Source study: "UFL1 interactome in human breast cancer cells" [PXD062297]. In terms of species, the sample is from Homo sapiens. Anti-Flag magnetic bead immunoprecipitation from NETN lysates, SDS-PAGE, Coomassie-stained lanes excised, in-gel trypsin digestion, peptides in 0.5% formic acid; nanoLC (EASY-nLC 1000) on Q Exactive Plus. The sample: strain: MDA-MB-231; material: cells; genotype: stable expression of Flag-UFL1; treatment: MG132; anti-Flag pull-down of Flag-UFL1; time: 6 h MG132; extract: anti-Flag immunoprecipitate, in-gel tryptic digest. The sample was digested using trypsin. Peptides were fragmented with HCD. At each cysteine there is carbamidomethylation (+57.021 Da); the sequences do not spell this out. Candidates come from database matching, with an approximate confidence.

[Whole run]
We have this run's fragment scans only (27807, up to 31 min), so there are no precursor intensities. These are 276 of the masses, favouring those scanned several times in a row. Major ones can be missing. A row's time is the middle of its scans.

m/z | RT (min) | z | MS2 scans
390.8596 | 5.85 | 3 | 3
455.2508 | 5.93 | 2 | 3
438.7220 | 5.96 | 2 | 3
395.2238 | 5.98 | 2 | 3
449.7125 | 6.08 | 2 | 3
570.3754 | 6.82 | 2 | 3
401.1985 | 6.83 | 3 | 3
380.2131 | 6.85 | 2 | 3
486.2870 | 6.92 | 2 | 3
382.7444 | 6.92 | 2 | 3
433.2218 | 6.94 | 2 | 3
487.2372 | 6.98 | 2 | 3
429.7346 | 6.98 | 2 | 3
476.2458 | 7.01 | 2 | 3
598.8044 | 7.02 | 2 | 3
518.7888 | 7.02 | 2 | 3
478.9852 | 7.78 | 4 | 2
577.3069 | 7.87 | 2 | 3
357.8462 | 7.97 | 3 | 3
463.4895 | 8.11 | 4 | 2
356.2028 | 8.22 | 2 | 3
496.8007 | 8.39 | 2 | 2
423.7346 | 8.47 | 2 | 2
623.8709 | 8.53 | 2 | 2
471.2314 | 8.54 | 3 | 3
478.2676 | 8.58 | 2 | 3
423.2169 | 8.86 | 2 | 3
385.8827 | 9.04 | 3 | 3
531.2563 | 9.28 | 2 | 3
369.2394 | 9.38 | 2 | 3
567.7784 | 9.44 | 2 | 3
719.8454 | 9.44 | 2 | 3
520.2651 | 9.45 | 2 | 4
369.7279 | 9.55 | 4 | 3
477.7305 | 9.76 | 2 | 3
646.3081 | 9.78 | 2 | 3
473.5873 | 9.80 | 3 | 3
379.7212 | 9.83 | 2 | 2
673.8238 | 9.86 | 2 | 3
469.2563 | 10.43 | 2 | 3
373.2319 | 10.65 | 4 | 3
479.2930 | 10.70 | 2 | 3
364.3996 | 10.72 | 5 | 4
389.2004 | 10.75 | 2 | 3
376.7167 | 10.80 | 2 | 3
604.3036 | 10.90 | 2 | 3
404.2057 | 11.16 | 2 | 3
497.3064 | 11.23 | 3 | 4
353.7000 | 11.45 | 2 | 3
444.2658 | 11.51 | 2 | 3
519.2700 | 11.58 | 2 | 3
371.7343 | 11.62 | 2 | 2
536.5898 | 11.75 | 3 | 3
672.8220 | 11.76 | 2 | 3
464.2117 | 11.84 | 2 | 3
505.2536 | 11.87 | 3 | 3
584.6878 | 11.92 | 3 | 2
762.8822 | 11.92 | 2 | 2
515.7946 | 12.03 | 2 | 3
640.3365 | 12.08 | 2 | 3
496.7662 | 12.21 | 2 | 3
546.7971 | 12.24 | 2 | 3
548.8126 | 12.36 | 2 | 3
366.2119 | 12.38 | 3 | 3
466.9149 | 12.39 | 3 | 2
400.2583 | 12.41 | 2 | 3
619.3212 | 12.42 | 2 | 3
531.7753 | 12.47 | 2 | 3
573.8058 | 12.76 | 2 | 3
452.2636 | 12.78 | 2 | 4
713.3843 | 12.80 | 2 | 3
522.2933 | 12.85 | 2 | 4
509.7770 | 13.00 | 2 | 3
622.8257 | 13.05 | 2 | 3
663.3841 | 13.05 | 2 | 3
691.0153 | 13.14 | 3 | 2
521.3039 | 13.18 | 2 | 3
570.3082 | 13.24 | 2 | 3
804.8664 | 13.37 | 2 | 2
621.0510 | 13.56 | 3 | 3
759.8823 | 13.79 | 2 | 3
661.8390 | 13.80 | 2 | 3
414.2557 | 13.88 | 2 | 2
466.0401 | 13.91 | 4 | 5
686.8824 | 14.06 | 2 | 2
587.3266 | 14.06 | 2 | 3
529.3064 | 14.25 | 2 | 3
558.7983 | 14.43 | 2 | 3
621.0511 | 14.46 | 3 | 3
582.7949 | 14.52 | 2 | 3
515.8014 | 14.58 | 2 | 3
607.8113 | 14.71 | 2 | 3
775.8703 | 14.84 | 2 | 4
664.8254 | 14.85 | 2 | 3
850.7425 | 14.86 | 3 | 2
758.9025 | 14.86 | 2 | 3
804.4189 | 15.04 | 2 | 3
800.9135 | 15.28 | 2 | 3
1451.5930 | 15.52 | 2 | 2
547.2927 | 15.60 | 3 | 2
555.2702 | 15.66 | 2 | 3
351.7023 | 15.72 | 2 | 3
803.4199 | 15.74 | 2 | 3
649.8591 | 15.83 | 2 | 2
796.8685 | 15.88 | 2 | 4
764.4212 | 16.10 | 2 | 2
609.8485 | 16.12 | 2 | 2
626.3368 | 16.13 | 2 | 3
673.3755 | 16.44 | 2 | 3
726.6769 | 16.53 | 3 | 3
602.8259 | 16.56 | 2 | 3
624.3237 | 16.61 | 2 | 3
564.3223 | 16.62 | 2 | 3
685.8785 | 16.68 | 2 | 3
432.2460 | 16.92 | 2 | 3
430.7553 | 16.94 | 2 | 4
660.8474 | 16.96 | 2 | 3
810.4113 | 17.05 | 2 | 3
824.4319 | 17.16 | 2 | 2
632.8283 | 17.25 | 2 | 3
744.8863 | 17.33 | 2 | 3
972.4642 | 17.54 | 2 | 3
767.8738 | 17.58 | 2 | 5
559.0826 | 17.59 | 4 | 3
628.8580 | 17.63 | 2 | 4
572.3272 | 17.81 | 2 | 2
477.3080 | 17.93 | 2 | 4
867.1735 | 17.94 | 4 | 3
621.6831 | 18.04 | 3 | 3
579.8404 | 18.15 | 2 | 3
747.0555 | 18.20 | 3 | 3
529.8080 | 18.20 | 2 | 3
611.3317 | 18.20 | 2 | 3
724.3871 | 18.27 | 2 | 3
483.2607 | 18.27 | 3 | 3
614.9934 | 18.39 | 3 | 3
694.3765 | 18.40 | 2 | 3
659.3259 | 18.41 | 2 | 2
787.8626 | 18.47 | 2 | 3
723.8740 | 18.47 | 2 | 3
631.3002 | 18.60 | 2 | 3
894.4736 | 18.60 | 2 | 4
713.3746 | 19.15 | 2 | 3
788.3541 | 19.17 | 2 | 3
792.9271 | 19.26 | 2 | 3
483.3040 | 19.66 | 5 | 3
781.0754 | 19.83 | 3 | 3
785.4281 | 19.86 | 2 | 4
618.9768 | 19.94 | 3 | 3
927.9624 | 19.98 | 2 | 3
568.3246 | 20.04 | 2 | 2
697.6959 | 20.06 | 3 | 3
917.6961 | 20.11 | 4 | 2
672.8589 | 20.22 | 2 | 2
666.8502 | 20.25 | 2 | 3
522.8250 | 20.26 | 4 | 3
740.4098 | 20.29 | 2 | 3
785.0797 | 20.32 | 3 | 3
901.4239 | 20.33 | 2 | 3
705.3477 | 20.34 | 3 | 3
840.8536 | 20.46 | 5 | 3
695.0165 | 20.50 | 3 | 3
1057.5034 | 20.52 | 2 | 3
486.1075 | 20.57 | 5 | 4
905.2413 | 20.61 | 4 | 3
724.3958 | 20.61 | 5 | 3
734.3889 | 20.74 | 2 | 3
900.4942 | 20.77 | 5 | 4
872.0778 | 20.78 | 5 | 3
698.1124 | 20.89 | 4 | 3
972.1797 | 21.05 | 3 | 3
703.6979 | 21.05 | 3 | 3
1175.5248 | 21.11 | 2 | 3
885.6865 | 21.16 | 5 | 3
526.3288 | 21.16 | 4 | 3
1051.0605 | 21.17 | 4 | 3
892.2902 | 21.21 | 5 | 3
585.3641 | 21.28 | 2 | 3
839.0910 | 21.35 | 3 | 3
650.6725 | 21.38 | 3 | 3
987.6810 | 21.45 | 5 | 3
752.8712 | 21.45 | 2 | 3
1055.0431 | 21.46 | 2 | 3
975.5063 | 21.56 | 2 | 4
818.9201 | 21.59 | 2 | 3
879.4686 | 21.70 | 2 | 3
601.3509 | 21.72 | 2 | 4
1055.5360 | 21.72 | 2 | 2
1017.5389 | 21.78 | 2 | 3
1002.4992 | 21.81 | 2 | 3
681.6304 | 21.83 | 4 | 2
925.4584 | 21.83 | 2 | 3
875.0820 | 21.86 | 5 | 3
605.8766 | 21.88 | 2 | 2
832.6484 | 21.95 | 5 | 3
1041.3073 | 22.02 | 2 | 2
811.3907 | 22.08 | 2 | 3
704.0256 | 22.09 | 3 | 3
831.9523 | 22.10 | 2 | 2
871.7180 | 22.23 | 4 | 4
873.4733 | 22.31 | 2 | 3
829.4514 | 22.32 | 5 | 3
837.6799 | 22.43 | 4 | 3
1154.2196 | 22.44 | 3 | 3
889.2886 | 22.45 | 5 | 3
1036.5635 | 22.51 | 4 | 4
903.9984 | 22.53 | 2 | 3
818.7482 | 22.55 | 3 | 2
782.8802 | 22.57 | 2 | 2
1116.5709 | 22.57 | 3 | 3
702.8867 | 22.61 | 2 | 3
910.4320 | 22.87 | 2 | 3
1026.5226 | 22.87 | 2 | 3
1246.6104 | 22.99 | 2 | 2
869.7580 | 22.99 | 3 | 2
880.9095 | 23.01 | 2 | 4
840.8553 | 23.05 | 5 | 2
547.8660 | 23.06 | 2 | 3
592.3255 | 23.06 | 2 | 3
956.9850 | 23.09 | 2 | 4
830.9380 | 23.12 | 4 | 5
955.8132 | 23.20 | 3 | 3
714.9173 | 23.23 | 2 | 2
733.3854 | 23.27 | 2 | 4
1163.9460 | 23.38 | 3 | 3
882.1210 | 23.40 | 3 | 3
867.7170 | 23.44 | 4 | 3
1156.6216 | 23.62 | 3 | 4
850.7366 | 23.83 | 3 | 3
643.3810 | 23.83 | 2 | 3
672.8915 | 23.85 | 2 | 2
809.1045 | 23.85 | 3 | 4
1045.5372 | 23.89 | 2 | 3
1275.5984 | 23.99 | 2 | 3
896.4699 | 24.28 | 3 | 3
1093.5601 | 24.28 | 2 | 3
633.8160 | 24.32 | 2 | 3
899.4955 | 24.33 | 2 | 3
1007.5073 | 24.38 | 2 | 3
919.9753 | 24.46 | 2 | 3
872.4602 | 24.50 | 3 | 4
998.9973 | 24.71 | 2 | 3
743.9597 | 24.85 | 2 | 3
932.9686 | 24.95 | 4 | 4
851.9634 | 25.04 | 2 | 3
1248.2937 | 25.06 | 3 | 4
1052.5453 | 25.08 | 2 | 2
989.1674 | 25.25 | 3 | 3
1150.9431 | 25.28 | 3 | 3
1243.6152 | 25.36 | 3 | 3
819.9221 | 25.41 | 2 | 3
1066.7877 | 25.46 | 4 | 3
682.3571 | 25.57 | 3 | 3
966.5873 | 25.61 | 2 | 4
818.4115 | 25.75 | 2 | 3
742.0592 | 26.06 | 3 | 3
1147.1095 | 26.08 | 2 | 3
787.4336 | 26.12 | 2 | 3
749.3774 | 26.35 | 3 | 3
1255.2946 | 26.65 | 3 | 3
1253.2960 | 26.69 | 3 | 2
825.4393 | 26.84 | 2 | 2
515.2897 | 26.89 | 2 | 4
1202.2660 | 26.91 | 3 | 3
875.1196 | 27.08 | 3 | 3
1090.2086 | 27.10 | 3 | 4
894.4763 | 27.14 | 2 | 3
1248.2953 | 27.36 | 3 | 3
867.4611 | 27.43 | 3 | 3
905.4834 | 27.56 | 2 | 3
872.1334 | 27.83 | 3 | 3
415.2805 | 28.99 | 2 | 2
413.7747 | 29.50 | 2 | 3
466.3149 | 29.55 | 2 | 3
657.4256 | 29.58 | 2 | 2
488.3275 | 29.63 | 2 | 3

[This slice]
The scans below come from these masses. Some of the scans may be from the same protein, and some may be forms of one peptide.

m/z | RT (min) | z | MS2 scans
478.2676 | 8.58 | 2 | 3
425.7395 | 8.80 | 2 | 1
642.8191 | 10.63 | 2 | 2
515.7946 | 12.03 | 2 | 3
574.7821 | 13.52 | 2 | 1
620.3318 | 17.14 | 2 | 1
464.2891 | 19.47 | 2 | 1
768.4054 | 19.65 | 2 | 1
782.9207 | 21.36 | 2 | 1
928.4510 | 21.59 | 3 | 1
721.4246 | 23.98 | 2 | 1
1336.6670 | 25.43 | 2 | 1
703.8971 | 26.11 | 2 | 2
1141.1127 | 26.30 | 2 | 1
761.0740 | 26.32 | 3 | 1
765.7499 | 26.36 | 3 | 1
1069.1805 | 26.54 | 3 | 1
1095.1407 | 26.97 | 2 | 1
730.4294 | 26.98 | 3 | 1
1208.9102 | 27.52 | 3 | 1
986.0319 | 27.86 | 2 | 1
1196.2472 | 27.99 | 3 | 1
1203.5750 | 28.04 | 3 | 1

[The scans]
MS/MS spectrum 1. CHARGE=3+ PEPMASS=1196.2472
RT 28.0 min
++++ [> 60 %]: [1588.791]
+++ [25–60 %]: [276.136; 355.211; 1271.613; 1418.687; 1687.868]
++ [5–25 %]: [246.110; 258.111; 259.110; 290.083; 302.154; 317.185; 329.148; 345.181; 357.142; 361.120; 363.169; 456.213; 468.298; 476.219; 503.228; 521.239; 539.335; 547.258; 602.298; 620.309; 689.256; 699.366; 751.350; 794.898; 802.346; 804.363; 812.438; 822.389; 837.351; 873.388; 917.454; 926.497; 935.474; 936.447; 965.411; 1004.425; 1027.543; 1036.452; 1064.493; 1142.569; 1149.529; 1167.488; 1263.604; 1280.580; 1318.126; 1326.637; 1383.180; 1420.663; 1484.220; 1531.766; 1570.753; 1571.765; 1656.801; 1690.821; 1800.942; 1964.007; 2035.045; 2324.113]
Ion assignments: {"355.211": "y3", "468.298": "y4", "539.335": "y5", "699.366": "y6", "926.497": "y8", "1027.543": "y9", "1142.569": "y10", "1271.613": "y11", "1418.687": "y12", "1531.766": "y13", "1588.791": "y14", "794.898": "y14²⁺", "1687.868": "y15", "1800.942": "y16", "1964.007": "y17", "2035.045": "y18", "2324.113": "y20", "1326.637": "y23²⁺", "1383.180": "y24²⁺", "1484.220": "y26²⁺", "276.136": "b2", "363.169": "b3", "521.239": "b5", "620.309": "b6", "751.350": "b7", "822.389": "b8", "935.474": "b9", "1263.604": "b12", "1571.765": "y14-NH3", "1318.126": "y23-NH3²⁺", "259.110": "b2-NH3", "503.228": "b5-H2O", "602.298": "b6-H2O", "917.454": "b9-H2O", "246.110": "internal SSA", "258.111": "internal QE", "290.083": "internal CE", "302.154": "internal AVM", "329.148": "internal QEA", "345.181": "internal SSAV", "361.120": "internal EAC"}
First choice: FQSSAVMALQEACEAYLVGLFEDTNLCAIHAK
Confidence in the match: secure
Competing matches: nothing close
From: Histone H3.1 (H3C1, P68431)

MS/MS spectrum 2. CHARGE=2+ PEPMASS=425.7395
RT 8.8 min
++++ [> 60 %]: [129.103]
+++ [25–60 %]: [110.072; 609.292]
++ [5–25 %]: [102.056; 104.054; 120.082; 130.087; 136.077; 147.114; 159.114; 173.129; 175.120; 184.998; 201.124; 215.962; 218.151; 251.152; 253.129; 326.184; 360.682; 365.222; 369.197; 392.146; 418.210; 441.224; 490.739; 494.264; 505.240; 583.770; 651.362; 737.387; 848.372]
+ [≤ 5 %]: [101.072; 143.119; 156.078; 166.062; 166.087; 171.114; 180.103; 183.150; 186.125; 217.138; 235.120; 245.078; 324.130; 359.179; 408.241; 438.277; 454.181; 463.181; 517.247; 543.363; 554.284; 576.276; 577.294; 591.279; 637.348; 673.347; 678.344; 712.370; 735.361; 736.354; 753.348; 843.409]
Ion assignments: {"147.114": "y1", "218.151": "y2", "609.292": "y5", "129.103": "y1-H2O", "130.087": "y1-NH3", "201.124": "y2-NH3", "591.279": "y5-H2O", "102.056": "imm(E)", "120.082": "imm(F)"}
First choice: KIFDEAK
Confidence in the match: uncertain
Competing matches: IKFDEAK [outside chance]
From: E3 SUMO-protein ligase RanBP2 (RANBP2, P49792) (or a close relative), if the peptide is right

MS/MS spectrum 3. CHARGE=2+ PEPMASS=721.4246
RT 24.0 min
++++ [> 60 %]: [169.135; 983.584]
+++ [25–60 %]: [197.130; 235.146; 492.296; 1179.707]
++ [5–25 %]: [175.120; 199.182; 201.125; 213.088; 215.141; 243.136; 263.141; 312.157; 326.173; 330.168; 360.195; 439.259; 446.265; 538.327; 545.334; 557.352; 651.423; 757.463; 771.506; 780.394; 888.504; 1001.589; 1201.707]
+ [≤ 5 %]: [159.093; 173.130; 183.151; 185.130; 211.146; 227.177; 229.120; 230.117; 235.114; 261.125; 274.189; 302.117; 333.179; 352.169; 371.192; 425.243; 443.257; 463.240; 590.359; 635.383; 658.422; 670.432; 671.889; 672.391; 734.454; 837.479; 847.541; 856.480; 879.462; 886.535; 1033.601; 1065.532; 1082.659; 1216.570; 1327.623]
Ion assignments: {"333.179": "y3", "446.265": "y4", "545.334": "y5", "658.422": "y6", "771.506": "y7", "886.535": "y8", "983.584": "y9", "492.296": "y9²⁺", "1082.659": "y10", "1179.707": "y11", "590.359": "y11²⁺", "671.889": "y12²⁺", "263.141": "b2", "360.195": "b3", "235.146": "a2", "169.135": "internal PV-CO", "185.130": "internal IA", "197.130": "internal PV", "199.182": "internal LL-CO", "201.125": "internal DL-CO", "213.088": "internal PD", "227.177": "internal LL", "229.120": "internal DL", "261.125": "internal YP", "312.157": "internal VPD", "326.173": "internal PDL", "425.243": "internal VPDL", "439.259": "internal PDLL", "538.327": "internal PDLLV", "635.383": "internal PVPDLL", "672.391": "y12²⁺ iso1"}
First choice: VYPVPDLLVIADK
Confidence in the match: secure
Competing matches: nothing close
From: DNA polymerase epsilon subunit 2 (POLE2, P56282)

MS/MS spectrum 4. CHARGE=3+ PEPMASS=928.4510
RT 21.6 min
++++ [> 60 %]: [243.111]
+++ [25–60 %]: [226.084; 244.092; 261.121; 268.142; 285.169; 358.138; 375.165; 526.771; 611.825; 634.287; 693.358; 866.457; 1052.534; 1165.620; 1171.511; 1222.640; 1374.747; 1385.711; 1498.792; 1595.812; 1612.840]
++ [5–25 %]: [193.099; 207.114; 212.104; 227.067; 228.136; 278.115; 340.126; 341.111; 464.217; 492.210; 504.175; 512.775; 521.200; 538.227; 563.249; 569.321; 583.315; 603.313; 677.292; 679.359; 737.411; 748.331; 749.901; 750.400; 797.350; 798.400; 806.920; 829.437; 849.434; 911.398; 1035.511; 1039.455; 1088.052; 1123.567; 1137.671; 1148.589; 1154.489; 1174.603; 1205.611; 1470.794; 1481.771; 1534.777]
Ion assignments: no assignments
First choice: no confident match

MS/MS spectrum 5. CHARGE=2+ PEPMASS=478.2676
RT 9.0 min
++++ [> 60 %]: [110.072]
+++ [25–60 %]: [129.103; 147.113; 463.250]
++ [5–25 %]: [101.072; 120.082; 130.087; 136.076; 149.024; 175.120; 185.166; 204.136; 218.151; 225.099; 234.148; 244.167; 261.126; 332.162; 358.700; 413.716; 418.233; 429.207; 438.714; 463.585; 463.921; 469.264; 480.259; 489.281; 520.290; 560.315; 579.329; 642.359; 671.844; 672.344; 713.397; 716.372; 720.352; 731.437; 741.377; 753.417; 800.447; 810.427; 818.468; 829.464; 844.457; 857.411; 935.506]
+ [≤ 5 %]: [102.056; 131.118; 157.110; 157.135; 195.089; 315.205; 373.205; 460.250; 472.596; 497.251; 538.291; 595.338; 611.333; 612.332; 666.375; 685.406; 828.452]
Ion assignments: {"147.113": "y1", "234.148": "y2", "418.233": "y4", "731.437": "y7", "818.468": "y8", "225.099": "b2", "129.103": "y1-H2O", "130.087": "y1-NH3", "800.447": "y8-H2O", "520.290": "b5-H2O", "469.264": "precursor-H2O²⁺", "110.072": "imm(H)"}
First choice: HSVTLPSSK
Confidence in the match: secure
Competing matches: nothing close
From: mRNA decay activator protein ZFP36L1 (ZFP36L1, Q07352)

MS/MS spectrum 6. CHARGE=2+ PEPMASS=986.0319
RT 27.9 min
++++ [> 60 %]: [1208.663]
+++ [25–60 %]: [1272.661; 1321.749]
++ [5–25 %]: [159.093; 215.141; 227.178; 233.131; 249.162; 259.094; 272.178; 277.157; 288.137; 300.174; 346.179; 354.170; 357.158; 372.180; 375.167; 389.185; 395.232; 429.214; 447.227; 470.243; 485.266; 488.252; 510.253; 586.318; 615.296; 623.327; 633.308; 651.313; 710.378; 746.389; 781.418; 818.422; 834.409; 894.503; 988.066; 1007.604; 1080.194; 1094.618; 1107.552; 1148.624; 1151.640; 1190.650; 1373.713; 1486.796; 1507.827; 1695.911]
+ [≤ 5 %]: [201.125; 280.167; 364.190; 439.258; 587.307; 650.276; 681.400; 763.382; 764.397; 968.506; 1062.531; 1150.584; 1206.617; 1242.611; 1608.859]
Ion assignments: {"650.276": "y5", "763.382": "y6", "834.409": "y7", "1062.531": "y9", "1272.661": "y11", "1373.713": "y12", "1486.796": "y13", "259.094": "b2", "372.180": "b3", "485.266": "b4", "389.185": "y3-NH3", "354.170": "b3-H2O", "215.141": "internal LT", "227.178": "internal II", "439.258": "internal PIEV"}
First choice: EEIILTPIEVAIEDMQK
Confidence in the match: secure
Competing matches: nothing close
From: Dedicator of cytokinesis protein 7 (DOCK7, Q96N67)

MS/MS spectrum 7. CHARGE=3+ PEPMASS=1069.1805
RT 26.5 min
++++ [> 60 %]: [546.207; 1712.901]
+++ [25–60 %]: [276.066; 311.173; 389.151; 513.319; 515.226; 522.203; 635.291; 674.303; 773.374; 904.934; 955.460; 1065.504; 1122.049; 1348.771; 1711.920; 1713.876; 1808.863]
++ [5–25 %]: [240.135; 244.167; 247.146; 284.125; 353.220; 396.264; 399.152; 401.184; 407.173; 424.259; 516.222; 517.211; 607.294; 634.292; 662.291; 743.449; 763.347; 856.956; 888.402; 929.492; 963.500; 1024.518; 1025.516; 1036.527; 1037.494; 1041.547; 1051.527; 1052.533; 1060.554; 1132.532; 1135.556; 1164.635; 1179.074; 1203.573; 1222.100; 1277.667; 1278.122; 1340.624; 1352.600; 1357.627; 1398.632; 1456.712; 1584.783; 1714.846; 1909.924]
Ion assignments: {"546.207": "y5", "674.303": "y6", "773.374": "y7", "888.402": "y8", "1132.532": "y10", "1203.573": "y11", "1340.624": "y12", "1808.863": "y16", "904.934": "y16²⁺", "1909.924": "y17", "955.460": "y17²⁺", "1065.504": "y19²⁺", "1122.049": "y20²⁺", "1222.100": "y22²⁺", "247.146": "b2", "407.173": "b3", "522.203": "b4", "635.291": "b5", "763.347": "b6", "1037.494": "b18²⁺", "662.291": "y12-NH3²⁺", "607.294": "a5", "284.125": "internal PDA", "389.151": "internal CDL", "399.152": "internal PDAD", "517.211": "internal CDLQ"}
First choice: FVCDLQSLLGYTPEELHAMLDVKPDADE
Confidence in the match: secure
Competing matches: nothing close
From: Protein C-ets-1 (ETS1, P14921)

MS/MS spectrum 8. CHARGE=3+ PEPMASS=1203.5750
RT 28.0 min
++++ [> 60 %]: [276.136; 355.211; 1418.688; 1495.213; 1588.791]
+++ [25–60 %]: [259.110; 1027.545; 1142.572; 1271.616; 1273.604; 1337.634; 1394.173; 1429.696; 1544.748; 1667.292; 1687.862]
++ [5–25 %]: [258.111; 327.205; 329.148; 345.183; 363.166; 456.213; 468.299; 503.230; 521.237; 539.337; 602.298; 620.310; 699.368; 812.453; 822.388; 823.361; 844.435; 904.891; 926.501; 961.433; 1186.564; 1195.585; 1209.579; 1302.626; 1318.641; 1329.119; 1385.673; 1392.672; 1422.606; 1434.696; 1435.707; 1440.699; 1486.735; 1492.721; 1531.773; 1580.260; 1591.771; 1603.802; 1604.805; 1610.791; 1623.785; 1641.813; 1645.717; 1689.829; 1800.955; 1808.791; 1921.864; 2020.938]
Relative to scan 1, this peptide measures about 21.98 Da heavier. The peaks in common include that scan's y9, y10, y11, y12, y13, y14, y15 and y16. Moved by the same mass, divided by the ion's charge: scan 1's y23²⁺ to 1337.634, y24²⁺ to 1394.173, y26²⁺ to 1495.213.
Ion assignments: {"355.211": "y3", "468.299": "y4", "539.337": "y5", "699.368": "y6", "812.453": "y7", "926.501": "y8", "1027.545": "y9", "1142.572": "y10", "1271.616": "y11", "1418.688": "y12", "1531.773": "y13", "1588.791": "y14", "1687.862": "y15", "844.435": "y15²⁺", "1800.955": "y16", "1273.604": "y22²⁺", "1337.634": "y23²⁺", "1394.173": "y24²⁺", "1429.696": "y25²⁺", "1495.213": "y26²⁺", "1544.748": "y27²⁺", "1580.260": "y28²⁺", "1623.785": "y29²⁺", "1667.292": "y30²⁺", "276.136": "b2", "363.166": "b3", "521.237": "b5", "620.310": "b6", "822.388": "b8", "1645.717": "b15", "1808.791": "b16", "1921.864": "b17", "2020.938": "b18", "1329.119": "y23-NH3²⁺", "1385.673": "y24-NH3²⁺", "259.110": "b2-NH3", "503.230": "b5-H2O", "602.298": "b6-H2O", "258.111": "internal QE", "329.148": "internal QEA", "345.183": "internal SSAV"}
First choice: FQSSAVMALQEACEAYLVGLFEDTNLCAIHAK, carrying a sodium ion in place of a proton (+21.982 Da) at an undetermined site
Confidence in the match: probable
Competing matches: nothing close
From: Histone H3.1 (H3C1, P68431)

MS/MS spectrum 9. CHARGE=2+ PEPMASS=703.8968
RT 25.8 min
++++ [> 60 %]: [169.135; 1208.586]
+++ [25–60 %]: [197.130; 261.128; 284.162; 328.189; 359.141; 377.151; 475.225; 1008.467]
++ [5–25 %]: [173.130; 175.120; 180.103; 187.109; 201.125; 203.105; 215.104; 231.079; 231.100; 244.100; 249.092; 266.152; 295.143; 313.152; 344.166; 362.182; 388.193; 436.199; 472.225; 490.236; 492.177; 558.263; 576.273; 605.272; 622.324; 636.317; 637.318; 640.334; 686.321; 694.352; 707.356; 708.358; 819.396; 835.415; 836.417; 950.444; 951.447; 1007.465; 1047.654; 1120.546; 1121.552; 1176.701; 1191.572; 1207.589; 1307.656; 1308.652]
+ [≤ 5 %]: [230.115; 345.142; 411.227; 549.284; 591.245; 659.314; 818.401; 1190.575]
Ion assignments: {"1047.654": "y9", "1176.701": "y10", "231.100": "b2", "203.105": "a2"}
First choice: TEESDFLLLVLK
Confidence in the match: uncertain
Competing matches: nothing close
From: Putative ATP-dependent RNA helicase DHX57 (DHX57, Q6P158), if the peptide is right

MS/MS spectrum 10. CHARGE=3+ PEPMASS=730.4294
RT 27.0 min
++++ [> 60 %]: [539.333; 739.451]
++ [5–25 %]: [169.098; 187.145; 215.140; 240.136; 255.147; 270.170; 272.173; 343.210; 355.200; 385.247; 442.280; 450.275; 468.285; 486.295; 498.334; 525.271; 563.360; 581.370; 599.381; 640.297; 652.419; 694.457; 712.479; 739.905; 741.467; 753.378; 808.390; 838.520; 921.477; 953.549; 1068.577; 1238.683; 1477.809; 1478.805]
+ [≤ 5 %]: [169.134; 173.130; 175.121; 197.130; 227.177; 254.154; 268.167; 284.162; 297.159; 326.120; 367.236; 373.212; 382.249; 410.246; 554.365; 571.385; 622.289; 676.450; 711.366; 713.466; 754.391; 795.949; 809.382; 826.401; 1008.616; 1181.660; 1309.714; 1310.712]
Ion assignments: {"175.121": "y1", "272.173": "y2", "343.210": "y3", "442.280": "y4", "539.333": "y5", "270.170": "y5²⁺", "652.419": "y6", "739.451": "y7", "838.520": "y8", "953.549": "y9", "1068.577": "y10", "1181.660": "y11", "1238.683": "y12", "1309.714": "y13", "1477.809": "y15", "795.949": "y16²⁺", "215.140": "b2", "373.212": "b4", "486.295": "b5", "599.381": "b6", "1008.616": "b11", "255.147": "y2-NH3", "197.130": "b2-H2O", "284.162": "b3-H2O", "355.200": "b4-H2O", "468.285": "b5-H2O", "581.370": "b6-H2O", "694.457": "b7-H2O", "187.145": "a2", "571.385": "a6", "169.098": "internal PA", "227.177": "internal LL", "240.136": "internal PAA", "268.167": "internal PVA", "297.159": "internal PAAG", "385.247": "internal LSAL", "410.246": "internal PAAGL", "525.271": "internal PAAGLD", "1310.712": "y13 iso1", "1478.805": "y15 iso1"}
First choice: TLSALLLPAAGLDDVSLPVAPR
Confidence in the match: secure
Competing matches: nothing close
From: Ras GTPase-activating-like protein IQGAP3 (IQGAP3, Q86VI3)

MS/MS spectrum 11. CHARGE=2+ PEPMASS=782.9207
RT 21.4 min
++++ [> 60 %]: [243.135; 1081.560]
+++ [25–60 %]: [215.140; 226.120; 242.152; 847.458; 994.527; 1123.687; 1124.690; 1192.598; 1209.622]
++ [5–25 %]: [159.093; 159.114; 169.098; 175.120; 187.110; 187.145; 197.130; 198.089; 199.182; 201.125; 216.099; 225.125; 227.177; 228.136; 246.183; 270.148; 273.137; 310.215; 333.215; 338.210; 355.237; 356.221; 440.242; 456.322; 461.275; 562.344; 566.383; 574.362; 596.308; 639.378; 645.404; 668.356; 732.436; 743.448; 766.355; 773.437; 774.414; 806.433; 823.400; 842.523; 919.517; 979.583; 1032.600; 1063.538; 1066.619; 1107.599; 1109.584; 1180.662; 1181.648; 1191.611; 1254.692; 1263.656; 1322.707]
Ion assignments: {"246.183": "y2", "333.215": "y3", "461.275": "y4", "574.362": "y5", "645.404": "y6", "732.436": "y7", "847.458": "y8", "994.527": "y9", "1081.560": "y10", "1209.622": "y11", "1322.707": "y12", "243.135": "b2", "356.221": "b3", "1063.538": "y10-H2O", "1191.611": "y11-H2O", "1192.598": "y11-NH3", "596.308": "y11-H2O²⁺", "225.125": "b2-H2O", "338.210": "b3-H2O", "215.140": "a2", "774.414": "precursor-NH3²⁺", "159.114": "internal SV-CO", "169.098": "internal SV-H2O", "187.110": "internal SV", "198.089": "internal QS-H2O", "199.182": "internal LL-CO", "216.099": "internal QS", "227.177": "internal LL", "242.152": "internal LQ", "355.237": "internal LLQ"}
First choice: ELLQSFDSALQSVK
Confidence in the match: secure
Competing matches: nothing close
From: E3 SUMO-protein ligase RanBP2 (RANBP2, P49792)

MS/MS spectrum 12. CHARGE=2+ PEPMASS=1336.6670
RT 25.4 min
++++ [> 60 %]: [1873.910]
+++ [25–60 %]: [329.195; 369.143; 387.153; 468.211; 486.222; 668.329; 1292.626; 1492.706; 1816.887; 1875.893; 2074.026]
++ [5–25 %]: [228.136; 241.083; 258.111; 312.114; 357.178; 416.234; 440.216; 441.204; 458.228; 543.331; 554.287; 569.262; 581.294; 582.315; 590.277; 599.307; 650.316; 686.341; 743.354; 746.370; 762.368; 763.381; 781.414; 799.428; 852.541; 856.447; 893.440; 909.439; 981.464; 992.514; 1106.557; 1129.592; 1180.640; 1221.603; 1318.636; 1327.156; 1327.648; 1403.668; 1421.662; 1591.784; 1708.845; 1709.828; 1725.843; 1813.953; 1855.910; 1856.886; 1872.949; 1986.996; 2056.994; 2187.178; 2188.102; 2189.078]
Ion assignments: {"329.195": "y3", "543.331": "y5", "852.541": "y8", "1725.843": "y15", "1327.648": "precursor-H2O²⁺"}
First choice: SATLNAELFSDYFNSCPVITIPGR
Confidence in the match: outside chance
Competing matches: AQTVAASASSGNDQRLKEAAANGGSGPR with an M+1 precursor [outside chance]
From: Putative ATP-dependent RNA helicase DHX57 (DHX57, Q6P158), if the peptide is right

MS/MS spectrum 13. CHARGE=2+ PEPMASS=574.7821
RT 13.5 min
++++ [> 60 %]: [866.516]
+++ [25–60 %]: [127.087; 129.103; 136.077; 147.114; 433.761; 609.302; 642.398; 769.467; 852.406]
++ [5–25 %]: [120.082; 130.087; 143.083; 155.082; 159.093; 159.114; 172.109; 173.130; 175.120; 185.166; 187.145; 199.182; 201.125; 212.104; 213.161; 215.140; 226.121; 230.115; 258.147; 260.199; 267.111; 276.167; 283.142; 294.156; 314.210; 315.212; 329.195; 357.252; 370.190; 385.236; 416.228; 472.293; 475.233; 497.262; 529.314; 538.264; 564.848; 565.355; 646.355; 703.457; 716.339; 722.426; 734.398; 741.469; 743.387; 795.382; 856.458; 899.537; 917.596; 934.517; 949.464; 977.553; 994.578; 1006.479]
Ion assignments: {"175.120": "y1", "538.264": "y4", "609.302": "y5", "795.382": "y6", "852.406": "y7", "949.464": "y8", "475.233": "y8²⁺", "1006.479": "y9", "143.083": "b2", "172.109": "a3", "136.077": "imm(Y)", "159.093": "imm(W)"}
First choice: AAGPGWAAYER
Confidence in the match: secure
Competing matches: nothing close
From: Ras GTPase-activating-like protein IQGAP3 (IQGAP3, Q86VI3)
Probable second peptide in the scan: GPQPPTVSPIR (2+), giving b2 155.082, b3 283.142, y4 472.293, y8 866.516, y9 994.578

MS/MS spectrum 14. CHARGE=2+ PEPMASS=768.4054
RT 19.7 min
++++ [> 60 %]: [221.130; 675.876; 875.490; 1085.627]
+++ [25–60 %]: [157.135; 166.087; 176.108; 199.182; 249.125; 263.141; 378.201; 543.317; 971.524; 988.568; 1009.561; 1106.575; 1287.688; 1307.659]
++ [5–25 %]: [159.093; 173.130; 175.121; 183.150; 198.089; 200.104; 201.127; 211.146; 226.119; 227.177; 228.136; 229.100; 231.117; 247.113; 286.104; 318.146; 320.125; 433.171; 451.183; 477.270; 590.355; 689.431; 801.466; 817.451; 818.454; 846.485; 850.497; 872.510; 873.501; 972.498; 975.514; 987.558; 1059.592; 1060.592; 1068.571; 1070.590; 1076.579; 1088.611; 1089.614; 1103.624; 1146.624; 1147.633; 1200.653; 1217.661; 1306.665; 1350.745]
Ion assignments: {"378.201": "y4", "477.270": "y5", "590.355": "y6", "875.490": "y9", "988.568": "y10", "1085.627": "y11", "543.317": "y11²⁺", "1200.653": "y12", "1287.688": "y13", "249.125": "b2", "451.183": "b4", "231.117": "b2-H2O", "318.146": "b3-H2O", "433.171": "b4-H2O", "221.130": "a2", "183.150": "internal PI-CO", "211.146": "internal PI"}
First choice: FTSDPIGEVLVSSGK
Confidence in the match: secure
Competing matches: nothing close
From: Krueppel-like factor 6 (KLF6, Q99612)

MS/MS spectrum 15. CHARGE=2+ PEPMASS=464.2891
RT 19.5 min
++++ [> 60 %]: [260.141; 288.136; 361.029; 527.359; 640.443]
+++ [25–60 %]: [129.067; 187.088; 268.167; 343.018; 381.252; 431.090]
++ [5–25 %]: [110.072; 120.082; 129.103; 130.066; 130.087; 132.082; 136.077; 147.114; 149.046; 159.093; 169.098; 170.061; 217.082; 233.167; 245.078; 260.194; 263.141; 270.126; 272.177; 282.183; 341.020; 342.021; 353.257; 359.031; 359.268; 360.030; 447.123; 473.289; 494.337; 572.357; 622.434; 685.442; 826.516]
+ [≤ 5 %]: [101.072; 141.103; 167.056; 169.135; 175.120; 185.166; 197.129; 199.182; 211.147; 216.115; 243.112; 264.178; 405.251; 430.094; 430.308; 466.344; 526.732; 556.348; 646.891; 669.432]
Ion assignments: {"147.114": "y1", "359.268": "y3", "430.308": "y4", "527.359": "y5", "640.443": "y6", "826.516": "y7", "288.136": "b2", "129.103": "y1-H2O", "130.087": "y1-NH3", "405.251": "y7-NH3²⁺", "270.126": "b2-H2O", "260.141": "a2", "141.103": "internal PA-CO", "169.098": "internal PA", "211.147": "internal LP", "268.167": "internal PAV", "282.183": "internal LPA", "381.252": "internal LPAV", "159.093": "imm(W)"}
First choice: TWLPAVIK
Confidence in the match: secure
Competing matches: nothing close
From: Ras GTPase-activating-like protein IQGAP3 (IQGAP3, Q86VI3)

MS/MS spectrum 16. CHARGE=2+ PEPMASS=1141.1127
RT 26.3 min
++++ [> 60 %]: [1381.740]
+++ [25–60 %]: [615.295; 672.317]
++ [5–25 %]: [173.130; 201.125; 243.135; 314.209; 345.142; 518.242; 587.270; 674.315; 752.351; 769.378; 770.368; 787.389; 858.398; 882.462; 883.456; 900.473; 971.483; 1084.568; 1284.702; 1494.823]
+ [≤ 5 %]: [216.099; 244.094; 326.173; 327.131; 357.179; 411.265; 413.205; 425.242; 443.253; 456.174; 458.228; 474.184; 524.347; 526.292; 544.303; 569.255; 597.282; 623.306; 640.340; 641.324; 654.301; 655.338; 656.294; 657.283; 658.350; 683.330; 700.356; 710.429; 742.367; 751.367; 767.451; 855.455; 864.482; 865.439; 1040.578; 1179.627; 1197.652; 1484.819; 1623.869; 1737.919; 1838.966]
Ion assignments: {"518.242": "y5", "615.295": "y6", "672.317": "y7", "858.398": "y8", "971.483": "y9", "1381.740": "y13", "1494.823": "y14", "1623.869": "y15", "1737.919": "y16", "1838.966": "y17", "201.125": "b2", "314.209": "b3", "443.253": "b4", "544.303": "b5", "658.350": "b6", "787.389": "b7", "900.473": "b8", "1084.568": "b10", "1197.652": "b11", "425.242": "b4-H2O", "526.292": "b5-H2O", "640.340": "b6-H2O", "641.324": "b6-NH3", "769.378": "b7-H2O", "770.368": "b7-NH3", "882.462": "b8-H2O", "883.456": "b8-NH3", "1179.627": "b11-H2O", "173.130": "a2", "216.099": "internal TN", "243.135": "internal LE", "244.094": "internal NE", "327.131": "internal ETN-H2O", "345.142": "internal ETN", "357.179": "internal NEI", "411.265": "internal IPSL", "458.228": "internal LETN", "474.184": "internal ETNE", "524.347": "internal PSLIL", "710.429": "internal PSLILW"}
First choice: SLLETNEIPSLILWGPPGCGK
Confidence in the match: probable
Competing matches: nothing close
From: ATPase WRNIP1 (WRNIP1, Q96S55)

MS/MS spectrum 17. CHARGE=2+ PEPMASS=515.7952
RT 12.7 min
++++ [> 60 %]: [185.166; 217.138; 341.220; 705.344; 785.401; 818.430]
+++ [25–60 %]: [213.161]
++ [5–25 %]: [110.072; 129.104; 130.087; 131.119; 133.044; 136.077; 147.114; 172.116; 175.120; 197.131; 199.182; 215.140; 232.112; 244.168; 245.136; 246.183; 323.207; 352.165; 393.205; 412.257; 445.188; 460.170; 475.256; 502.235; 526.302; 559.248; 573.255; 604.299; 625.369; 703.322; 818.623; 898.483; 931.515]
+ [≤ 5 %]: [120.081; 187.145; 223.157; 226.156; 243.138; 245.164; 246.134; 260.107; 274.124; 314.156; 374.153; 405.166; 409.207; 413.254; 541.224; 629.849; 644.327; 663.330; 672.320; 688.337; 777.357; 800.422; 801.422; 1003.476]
Ion assignments: {"147.114": "y1", "246.183": "y2", "475.256": "y4", "604.299": "y5", "705.344": "y6", "818.430": "y7", "931.515": "y8", "213.161": "b2", "785.401": "b7", "129.104": "y1-H2O", "130.087": "y1-NH3", "800.422": "y7-H2O", "185.166": "a2", "187.145": "internal IT-CO", "197.131": "internal IT-H2O", "215.140": "internal IT", "460.170": "internal TEND"}
First choice: VLITENDVK
Confidence in the match: secure
Competing matches: nothing close
From: ATPase WRNIP1 (WRNIP1, Q96S55)

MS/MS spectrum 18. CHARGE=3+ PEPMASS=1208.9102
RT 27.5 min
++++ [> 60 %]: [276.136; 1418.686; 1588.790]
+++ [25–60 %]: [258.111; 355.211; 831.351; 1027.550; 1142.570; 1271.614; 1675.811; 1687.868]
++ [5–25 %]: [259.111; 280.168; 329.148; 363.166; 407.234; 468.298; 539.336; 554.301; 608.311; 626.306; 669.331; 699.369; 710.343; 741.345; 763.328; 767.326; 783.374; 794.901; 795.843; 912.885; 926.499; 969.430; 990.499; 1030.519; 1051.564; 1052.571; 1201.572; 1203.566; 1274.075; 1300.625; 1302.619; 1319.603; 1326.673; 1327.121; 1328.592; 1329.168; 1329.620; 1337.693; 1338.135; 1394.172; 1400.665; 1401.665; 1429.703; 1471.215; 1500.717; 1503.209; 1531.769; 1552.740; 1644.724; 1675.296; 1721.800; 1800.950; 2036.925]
Against scan 8, this peptide measures about 16.01 Da heavier. Shared peaks include that scan's y11, y12, y13, y14, y15, y16, y24²⁺ and y25²⁺. Moved by the same mass, divided by the ion's charge: scan 8's b18 to 2036.925, y26²⁺ to 1503.209, y27²⁺ to 1552.740, y30²⁺ to 1675.296.
Ion assignments: {"355.211": "y3", "468.298": "y4", "539.336": "y5", "699.369": "y6", "926.499": "y8", "1027.550": "y9", "1142.570": "y10", "1271.614": "y11", "1418.686": "y12", "1531.769": "y13", "1588.790": "y14", "794.901": "y14²⁺", "1687.868": "y15", "1800.950": "y16", "1394.172": "y24²⁺", "1429.703": "y25²⁺", "1503.209": "y26²⁺", "1552.740": "y27²⁺", "1675.296": "y30²⁺", "276.136": "b2", "363.166": "b3", "2036.925": "b18", "1400.665": "y12-H2O", "1401.665": "y12-NH3", "1471.215": "y26-CH4SO²⁺", "259.111": "b2-NH3", "1675.811": "y30²⁺ iso1"}
First choice: FQSSAVM[Oxidation]ALQEACEAYLVGLFEDTNLCAIHAK, carrying a sodium ion in place of a proton (+21.982 Da) at an undetermined site
Confidence in the match: probable
Competing matches: nothing close
From: Histone H3.1 (H3C1, P68431)

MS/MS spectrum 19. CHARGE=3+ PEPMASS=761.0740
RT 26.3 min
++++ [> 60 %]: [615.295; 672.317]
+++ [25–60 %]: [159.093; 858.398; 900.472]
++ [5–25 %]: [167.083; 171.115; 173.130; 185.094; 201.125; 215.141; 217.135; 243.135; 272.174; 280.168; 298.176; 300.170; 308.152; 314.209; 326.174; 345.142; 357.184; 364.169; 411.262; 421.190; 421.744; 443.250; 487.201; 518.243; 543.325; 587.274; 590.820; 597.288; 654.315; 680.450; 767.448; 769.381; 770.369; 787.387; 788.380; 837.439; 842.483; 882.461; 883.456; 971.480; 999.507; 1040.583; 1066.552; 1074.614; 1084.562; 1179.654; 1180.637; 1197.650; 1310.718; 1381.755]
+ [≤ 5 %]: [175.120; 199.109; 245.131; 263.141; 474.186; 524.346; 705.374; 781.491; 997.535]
The same neutral mass as scan 16, at another charge and at about the same time. Shared peaks include that scan's b8, b10, b11, y5, y6, y7, y8 and y9.
Ion assignments: {"364.169": "y3", "421.190": "y4", "518.243": "y5", "615.295": "y6", "308.152": "y6²⁺", "672.317": "y7", "858.398": "y8", "971.480": "y9", "201.125": "b2", "314.209": "b3", "443.250": "b4", "787.387": "b7", "900.472": "b8", "997.535": "b9", "1084.562": "b10", "1197.650": "b11", "1310.718": "b12", "1180.637": "y11-NH3", "590.820": "y11-NH3²⁺", "769.381": "b7-H2O", "770.369": "b7-NH3", "882.461": "b8-H2O", "883.456": "b8-NH3", "1066.552": "b10-H2O", "173.130": "a2", "167.083": "internal PS-H2O", "185.094": "internal PS", "215.141": "internal LE-CO", "243.135": "internal LE", "280.168": "internal IPS-H2O", "298.176": "internal IPS", "300.170": "internal LW", "345.142": "internal ETN", "411.262": "internal IPSL", "474.186": "internal ETNE", "524.346": "internal PSLIL", "159.093": "imm(W)"}
First choice: SLLETNEIPSLILWGPPGCGK
Confidence in the match: secure
Competing matches: nothing close
From: ATPase WRNIP1 (WRNIP1, Q96S55)

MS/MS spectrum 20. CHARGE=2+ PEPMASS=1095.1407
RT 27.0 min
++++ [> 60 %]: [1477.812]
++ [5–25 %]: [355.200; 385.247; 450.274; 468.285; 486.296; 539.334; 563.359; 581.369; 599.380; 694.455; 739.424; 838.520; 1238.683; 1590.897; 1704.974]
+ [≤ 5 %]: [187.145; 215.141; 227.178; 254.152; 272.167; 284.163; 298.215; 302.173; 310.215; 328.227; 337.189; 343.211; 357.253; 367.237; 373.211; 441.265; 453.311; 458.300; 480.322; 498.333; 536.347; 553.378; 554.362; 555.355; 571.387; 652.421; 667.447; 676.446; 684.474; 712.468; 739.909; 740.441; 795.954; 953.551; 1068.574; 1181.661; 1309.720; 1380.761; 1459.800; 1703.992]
Same neutral mass as scan 10, in a different charge state and at about the same time. Shared peaks include that scan's y8, y9, y10, y11, y12, y13, y15 and y16²⁺.
Ion assignments: {"343.211": "y3", "539.334": "y5", "652.421": "y6", "838.520": "y8", "953.551": "y9", "1068.574": "y10", "1181.661": "y11", "1238.683": "y12", "1309.720": "y13", "1380.761": "y14", "1477.812": "y15", "1590.897": "y16", "795.954": "y16²⁺", "1703.992": "y17", "215.141": "b2", "302.173": "b3", "373.211": "b4", "486.296": "b5", "599.380": "b6", "712.468": "b7", "1459.800": "y15-H2O", "284.163": "b3-H2O", "355.200": "b4-H2O", "468.285": "b5-H2O", "581.369": "b6-H2O", "694.455": "b7-H2O", "187.145": "a2", "458.300": "a5", "571.387": "a6", "684.474": "a7", "227.178": "internal LL", "298.215": "internal ALL", "310.215": "internal LPV", "385.247": "internal LSAL"}
First choice: TLSALLLPAAGLDDVSLPVAPR
Confidence in the match: secure
Competing matches: nothing close
From: Ras GTPase-activating-like protein IQGAP3 (IQGAP3, Q86VI3)

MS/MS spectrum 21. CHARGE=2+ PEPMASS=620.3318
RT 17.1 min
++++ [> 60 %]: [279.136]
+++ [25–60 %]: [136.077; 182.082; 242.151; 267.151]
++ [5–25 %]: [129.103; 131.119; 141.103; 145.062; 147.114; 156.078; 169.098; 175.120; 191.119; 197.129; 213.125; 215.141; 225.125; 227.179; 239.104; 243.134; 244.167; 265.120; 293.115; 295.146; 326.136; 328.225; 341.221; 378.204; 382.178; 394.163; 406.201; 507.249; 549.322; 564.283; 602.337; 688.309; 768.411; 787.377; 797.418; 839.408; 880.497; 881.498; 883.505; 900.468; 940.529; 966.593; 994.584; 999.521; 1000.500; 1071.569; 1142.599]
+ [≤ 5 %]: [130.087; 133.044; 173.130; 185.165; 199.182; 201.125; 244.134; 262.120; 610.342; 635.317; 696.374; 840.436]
Ion assignments: {"175.120": "y1", "883.505": "y9", "940.529": "y10", "1071.569": "y11", "1142.599": "y12", "169.098": "b2", "141.103": "a2"}
First choice: PAMGPALGAGIER
Confidence in the match: probable
Competing matches: nothing close
From: Heterogeneous nuclear ribonucleoprotein M (HNRNPM, P52272)

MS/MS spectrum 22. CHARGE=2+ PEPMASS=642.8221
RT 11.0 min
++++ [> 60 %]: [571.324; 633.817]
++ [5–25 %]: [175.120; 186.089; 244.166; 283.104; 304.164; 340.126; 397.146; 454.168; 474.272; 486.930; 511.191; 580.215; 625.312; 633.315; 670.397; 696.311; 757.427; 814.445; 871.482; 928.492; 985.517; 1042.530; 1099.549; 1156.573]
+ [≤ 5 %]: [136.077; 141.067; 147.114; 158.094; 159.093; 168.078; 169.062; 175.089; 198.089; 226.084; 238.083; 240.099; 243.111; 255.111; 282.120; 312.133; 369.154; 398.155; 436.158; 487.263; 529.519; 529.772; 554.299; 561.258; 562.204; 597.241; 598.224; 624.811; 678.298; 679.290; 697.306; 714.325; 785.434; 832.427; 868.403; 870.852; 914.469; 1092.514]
Ion assignments: {"175.120": "y1", "304.164": "y2", "474.272": "y4", "571.324": "y5", "670.397": "y6", "757.427": "y7", "814.445": "y8", "871.482": "y9", "928.492": "y10", "985.517": "y11", "1042.530": "y12", "1099.549": "y13", "1156.573": "y14", "186.089": "b2", "243.111": "b3", "714.325": "b10", "868.403": "b12", "554.299": "y5-NH3", "168.078": "b2-H2O", "169.062": "b2-NH3", "226.084": "b3-NH3", "282.120": "b4-H2O", "283.104": "b4-NH3", "340.126": "b5-NH3", "397.146": "b6-NH3", "454.168": "b7-NH3", "511.191": "b8-NH3", "597.241": "b9-H2O", "598.224": "b9-NH3", "696.311": "b10-H2O", "697.306": "b10-NH3", "1092.514": "b14-H2O", "158.094": "a2", "633.817": "precursor-H2O²⁺"}
First choice: QGGGGGGGSVPGIER
Confidence in the match: secure
Competing matches: nothing close
From: Heterogeneous nuclear ribonucleoprotein M (HNRNPM, P52272)

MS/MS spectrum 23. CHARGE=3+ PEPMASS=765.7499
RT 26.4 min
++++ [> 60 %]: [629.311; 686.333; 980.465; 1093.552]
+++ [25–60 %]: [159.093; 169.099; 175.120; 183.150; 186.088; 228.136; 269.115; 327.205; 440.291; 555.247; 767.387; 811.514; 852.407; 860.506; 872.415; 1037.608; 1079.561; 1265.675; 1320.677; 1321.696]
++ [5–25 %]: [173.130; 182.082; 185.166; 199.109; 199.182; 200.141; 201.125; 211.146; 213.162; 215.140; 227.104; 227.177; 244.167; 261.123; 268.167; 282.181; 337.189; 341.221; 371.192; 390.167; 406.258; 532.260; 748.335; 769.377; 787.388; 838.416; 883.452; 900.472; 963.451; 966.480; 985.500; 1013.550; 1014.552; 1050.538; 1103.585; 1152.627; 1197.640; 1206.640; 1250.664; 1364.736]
Ion assignments: no assignments
First choice: unassigned

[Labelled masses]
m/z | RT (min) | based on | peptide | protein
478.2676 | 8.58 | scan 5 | HSVTLPSSK | ZFP36L1
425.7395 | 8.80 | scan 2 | KIFDEAK (only a guess) | RANBP2 (or a close relative), if the peptide is right
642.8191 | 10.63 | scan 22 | QGGGGGGGSVPGIER | HNRNPM
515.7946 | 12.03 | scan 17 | VLITENDVK | WRNIP1
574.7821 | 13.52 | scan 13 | AAGPGWAAYER | IQGAP3
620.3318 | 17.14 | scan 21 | PAMGPALGAGIER | HNRNPM
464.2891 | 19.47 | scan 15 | TWLPAVIK | IQGAP3
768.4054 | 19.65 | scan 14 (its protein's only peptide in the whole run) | FTSDPIGEVLVSSGK | KLF6 (rests on one peptide)
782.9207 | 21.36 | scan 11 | ELLQSFDSALQSVK | RANBP2
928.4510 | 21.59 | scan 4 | not assigned | -
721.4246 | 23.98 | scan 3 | VYPVPDLLVIADK | POLE2
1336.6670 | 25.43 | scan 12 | SATLNAELFSDYFNSCPVITIPGR (only a guess) | DHX57, if the peptide is right
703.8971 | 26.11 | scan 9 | TEESDFLLLVLK (uncertain) | DHX57, if the peptide is right
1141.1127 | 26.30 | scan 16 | SLLETNEIPSLILWGPPGCGK | WRNIP1
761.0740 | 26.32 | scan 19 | SLLETNEIPSLILWGPPGCGK | WRNIP1
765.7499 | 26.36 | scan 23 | not assigned | -
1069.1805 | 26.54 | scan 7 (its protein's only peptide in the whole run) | FVCDLQSLLGYTPEELHAMLDVKPDADE | ETS1 (rests on one peptide)
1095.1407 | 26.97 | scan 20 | TLSALLLPAAGLDDVSLPVAPR | IQGAP3
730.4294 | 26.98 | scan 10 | TLSALLLPAAGLDDVSLPVAPR | IQGAP3
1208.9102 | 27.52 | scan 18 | FQSSAVM[Oxidation]ALQEACEAYLVGLFEDTNLCAIHAK + a sodium ion in place of a proton (+21.982 Da) (site open) | H3C1
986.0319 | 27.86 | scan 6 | EEIILTPIEVAIEDMQK | DOCK7
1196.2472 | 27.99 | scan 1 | FQSSAVMALQEACEAYLVGLFEDTNLCAIHAK | H3C1
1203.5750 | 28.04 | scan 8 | FQSSAVMALQEACEAYLVGLFEDTNLCAIHAK, carrying a sodium ion in place of a proton (+21.982 Da) at an undetermined site | H3C1

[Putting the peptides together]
- Scans 10, 13, 15 and 20: 3 peptides of Ras GTPase-activating-like protein IQGAP3 (IQGAP3, Q86VI3). These scans cover residues 5-15, 543-564 and 759-766 of its 1631 residues.
- Scans 16, 17 and 19: 2 peptides of ATPase WRNIP1 (WRNIP1, Q96S55). These scans cover residues 254-274 and 474-482 of its 665 residues.
- Scans 21 and 22: 2 peptides of Heterogeneous nuclear ribonucleoprotein M (HNRNPM, P52272). These scans cover residues 389-403 and 594-606 of its 730 residues.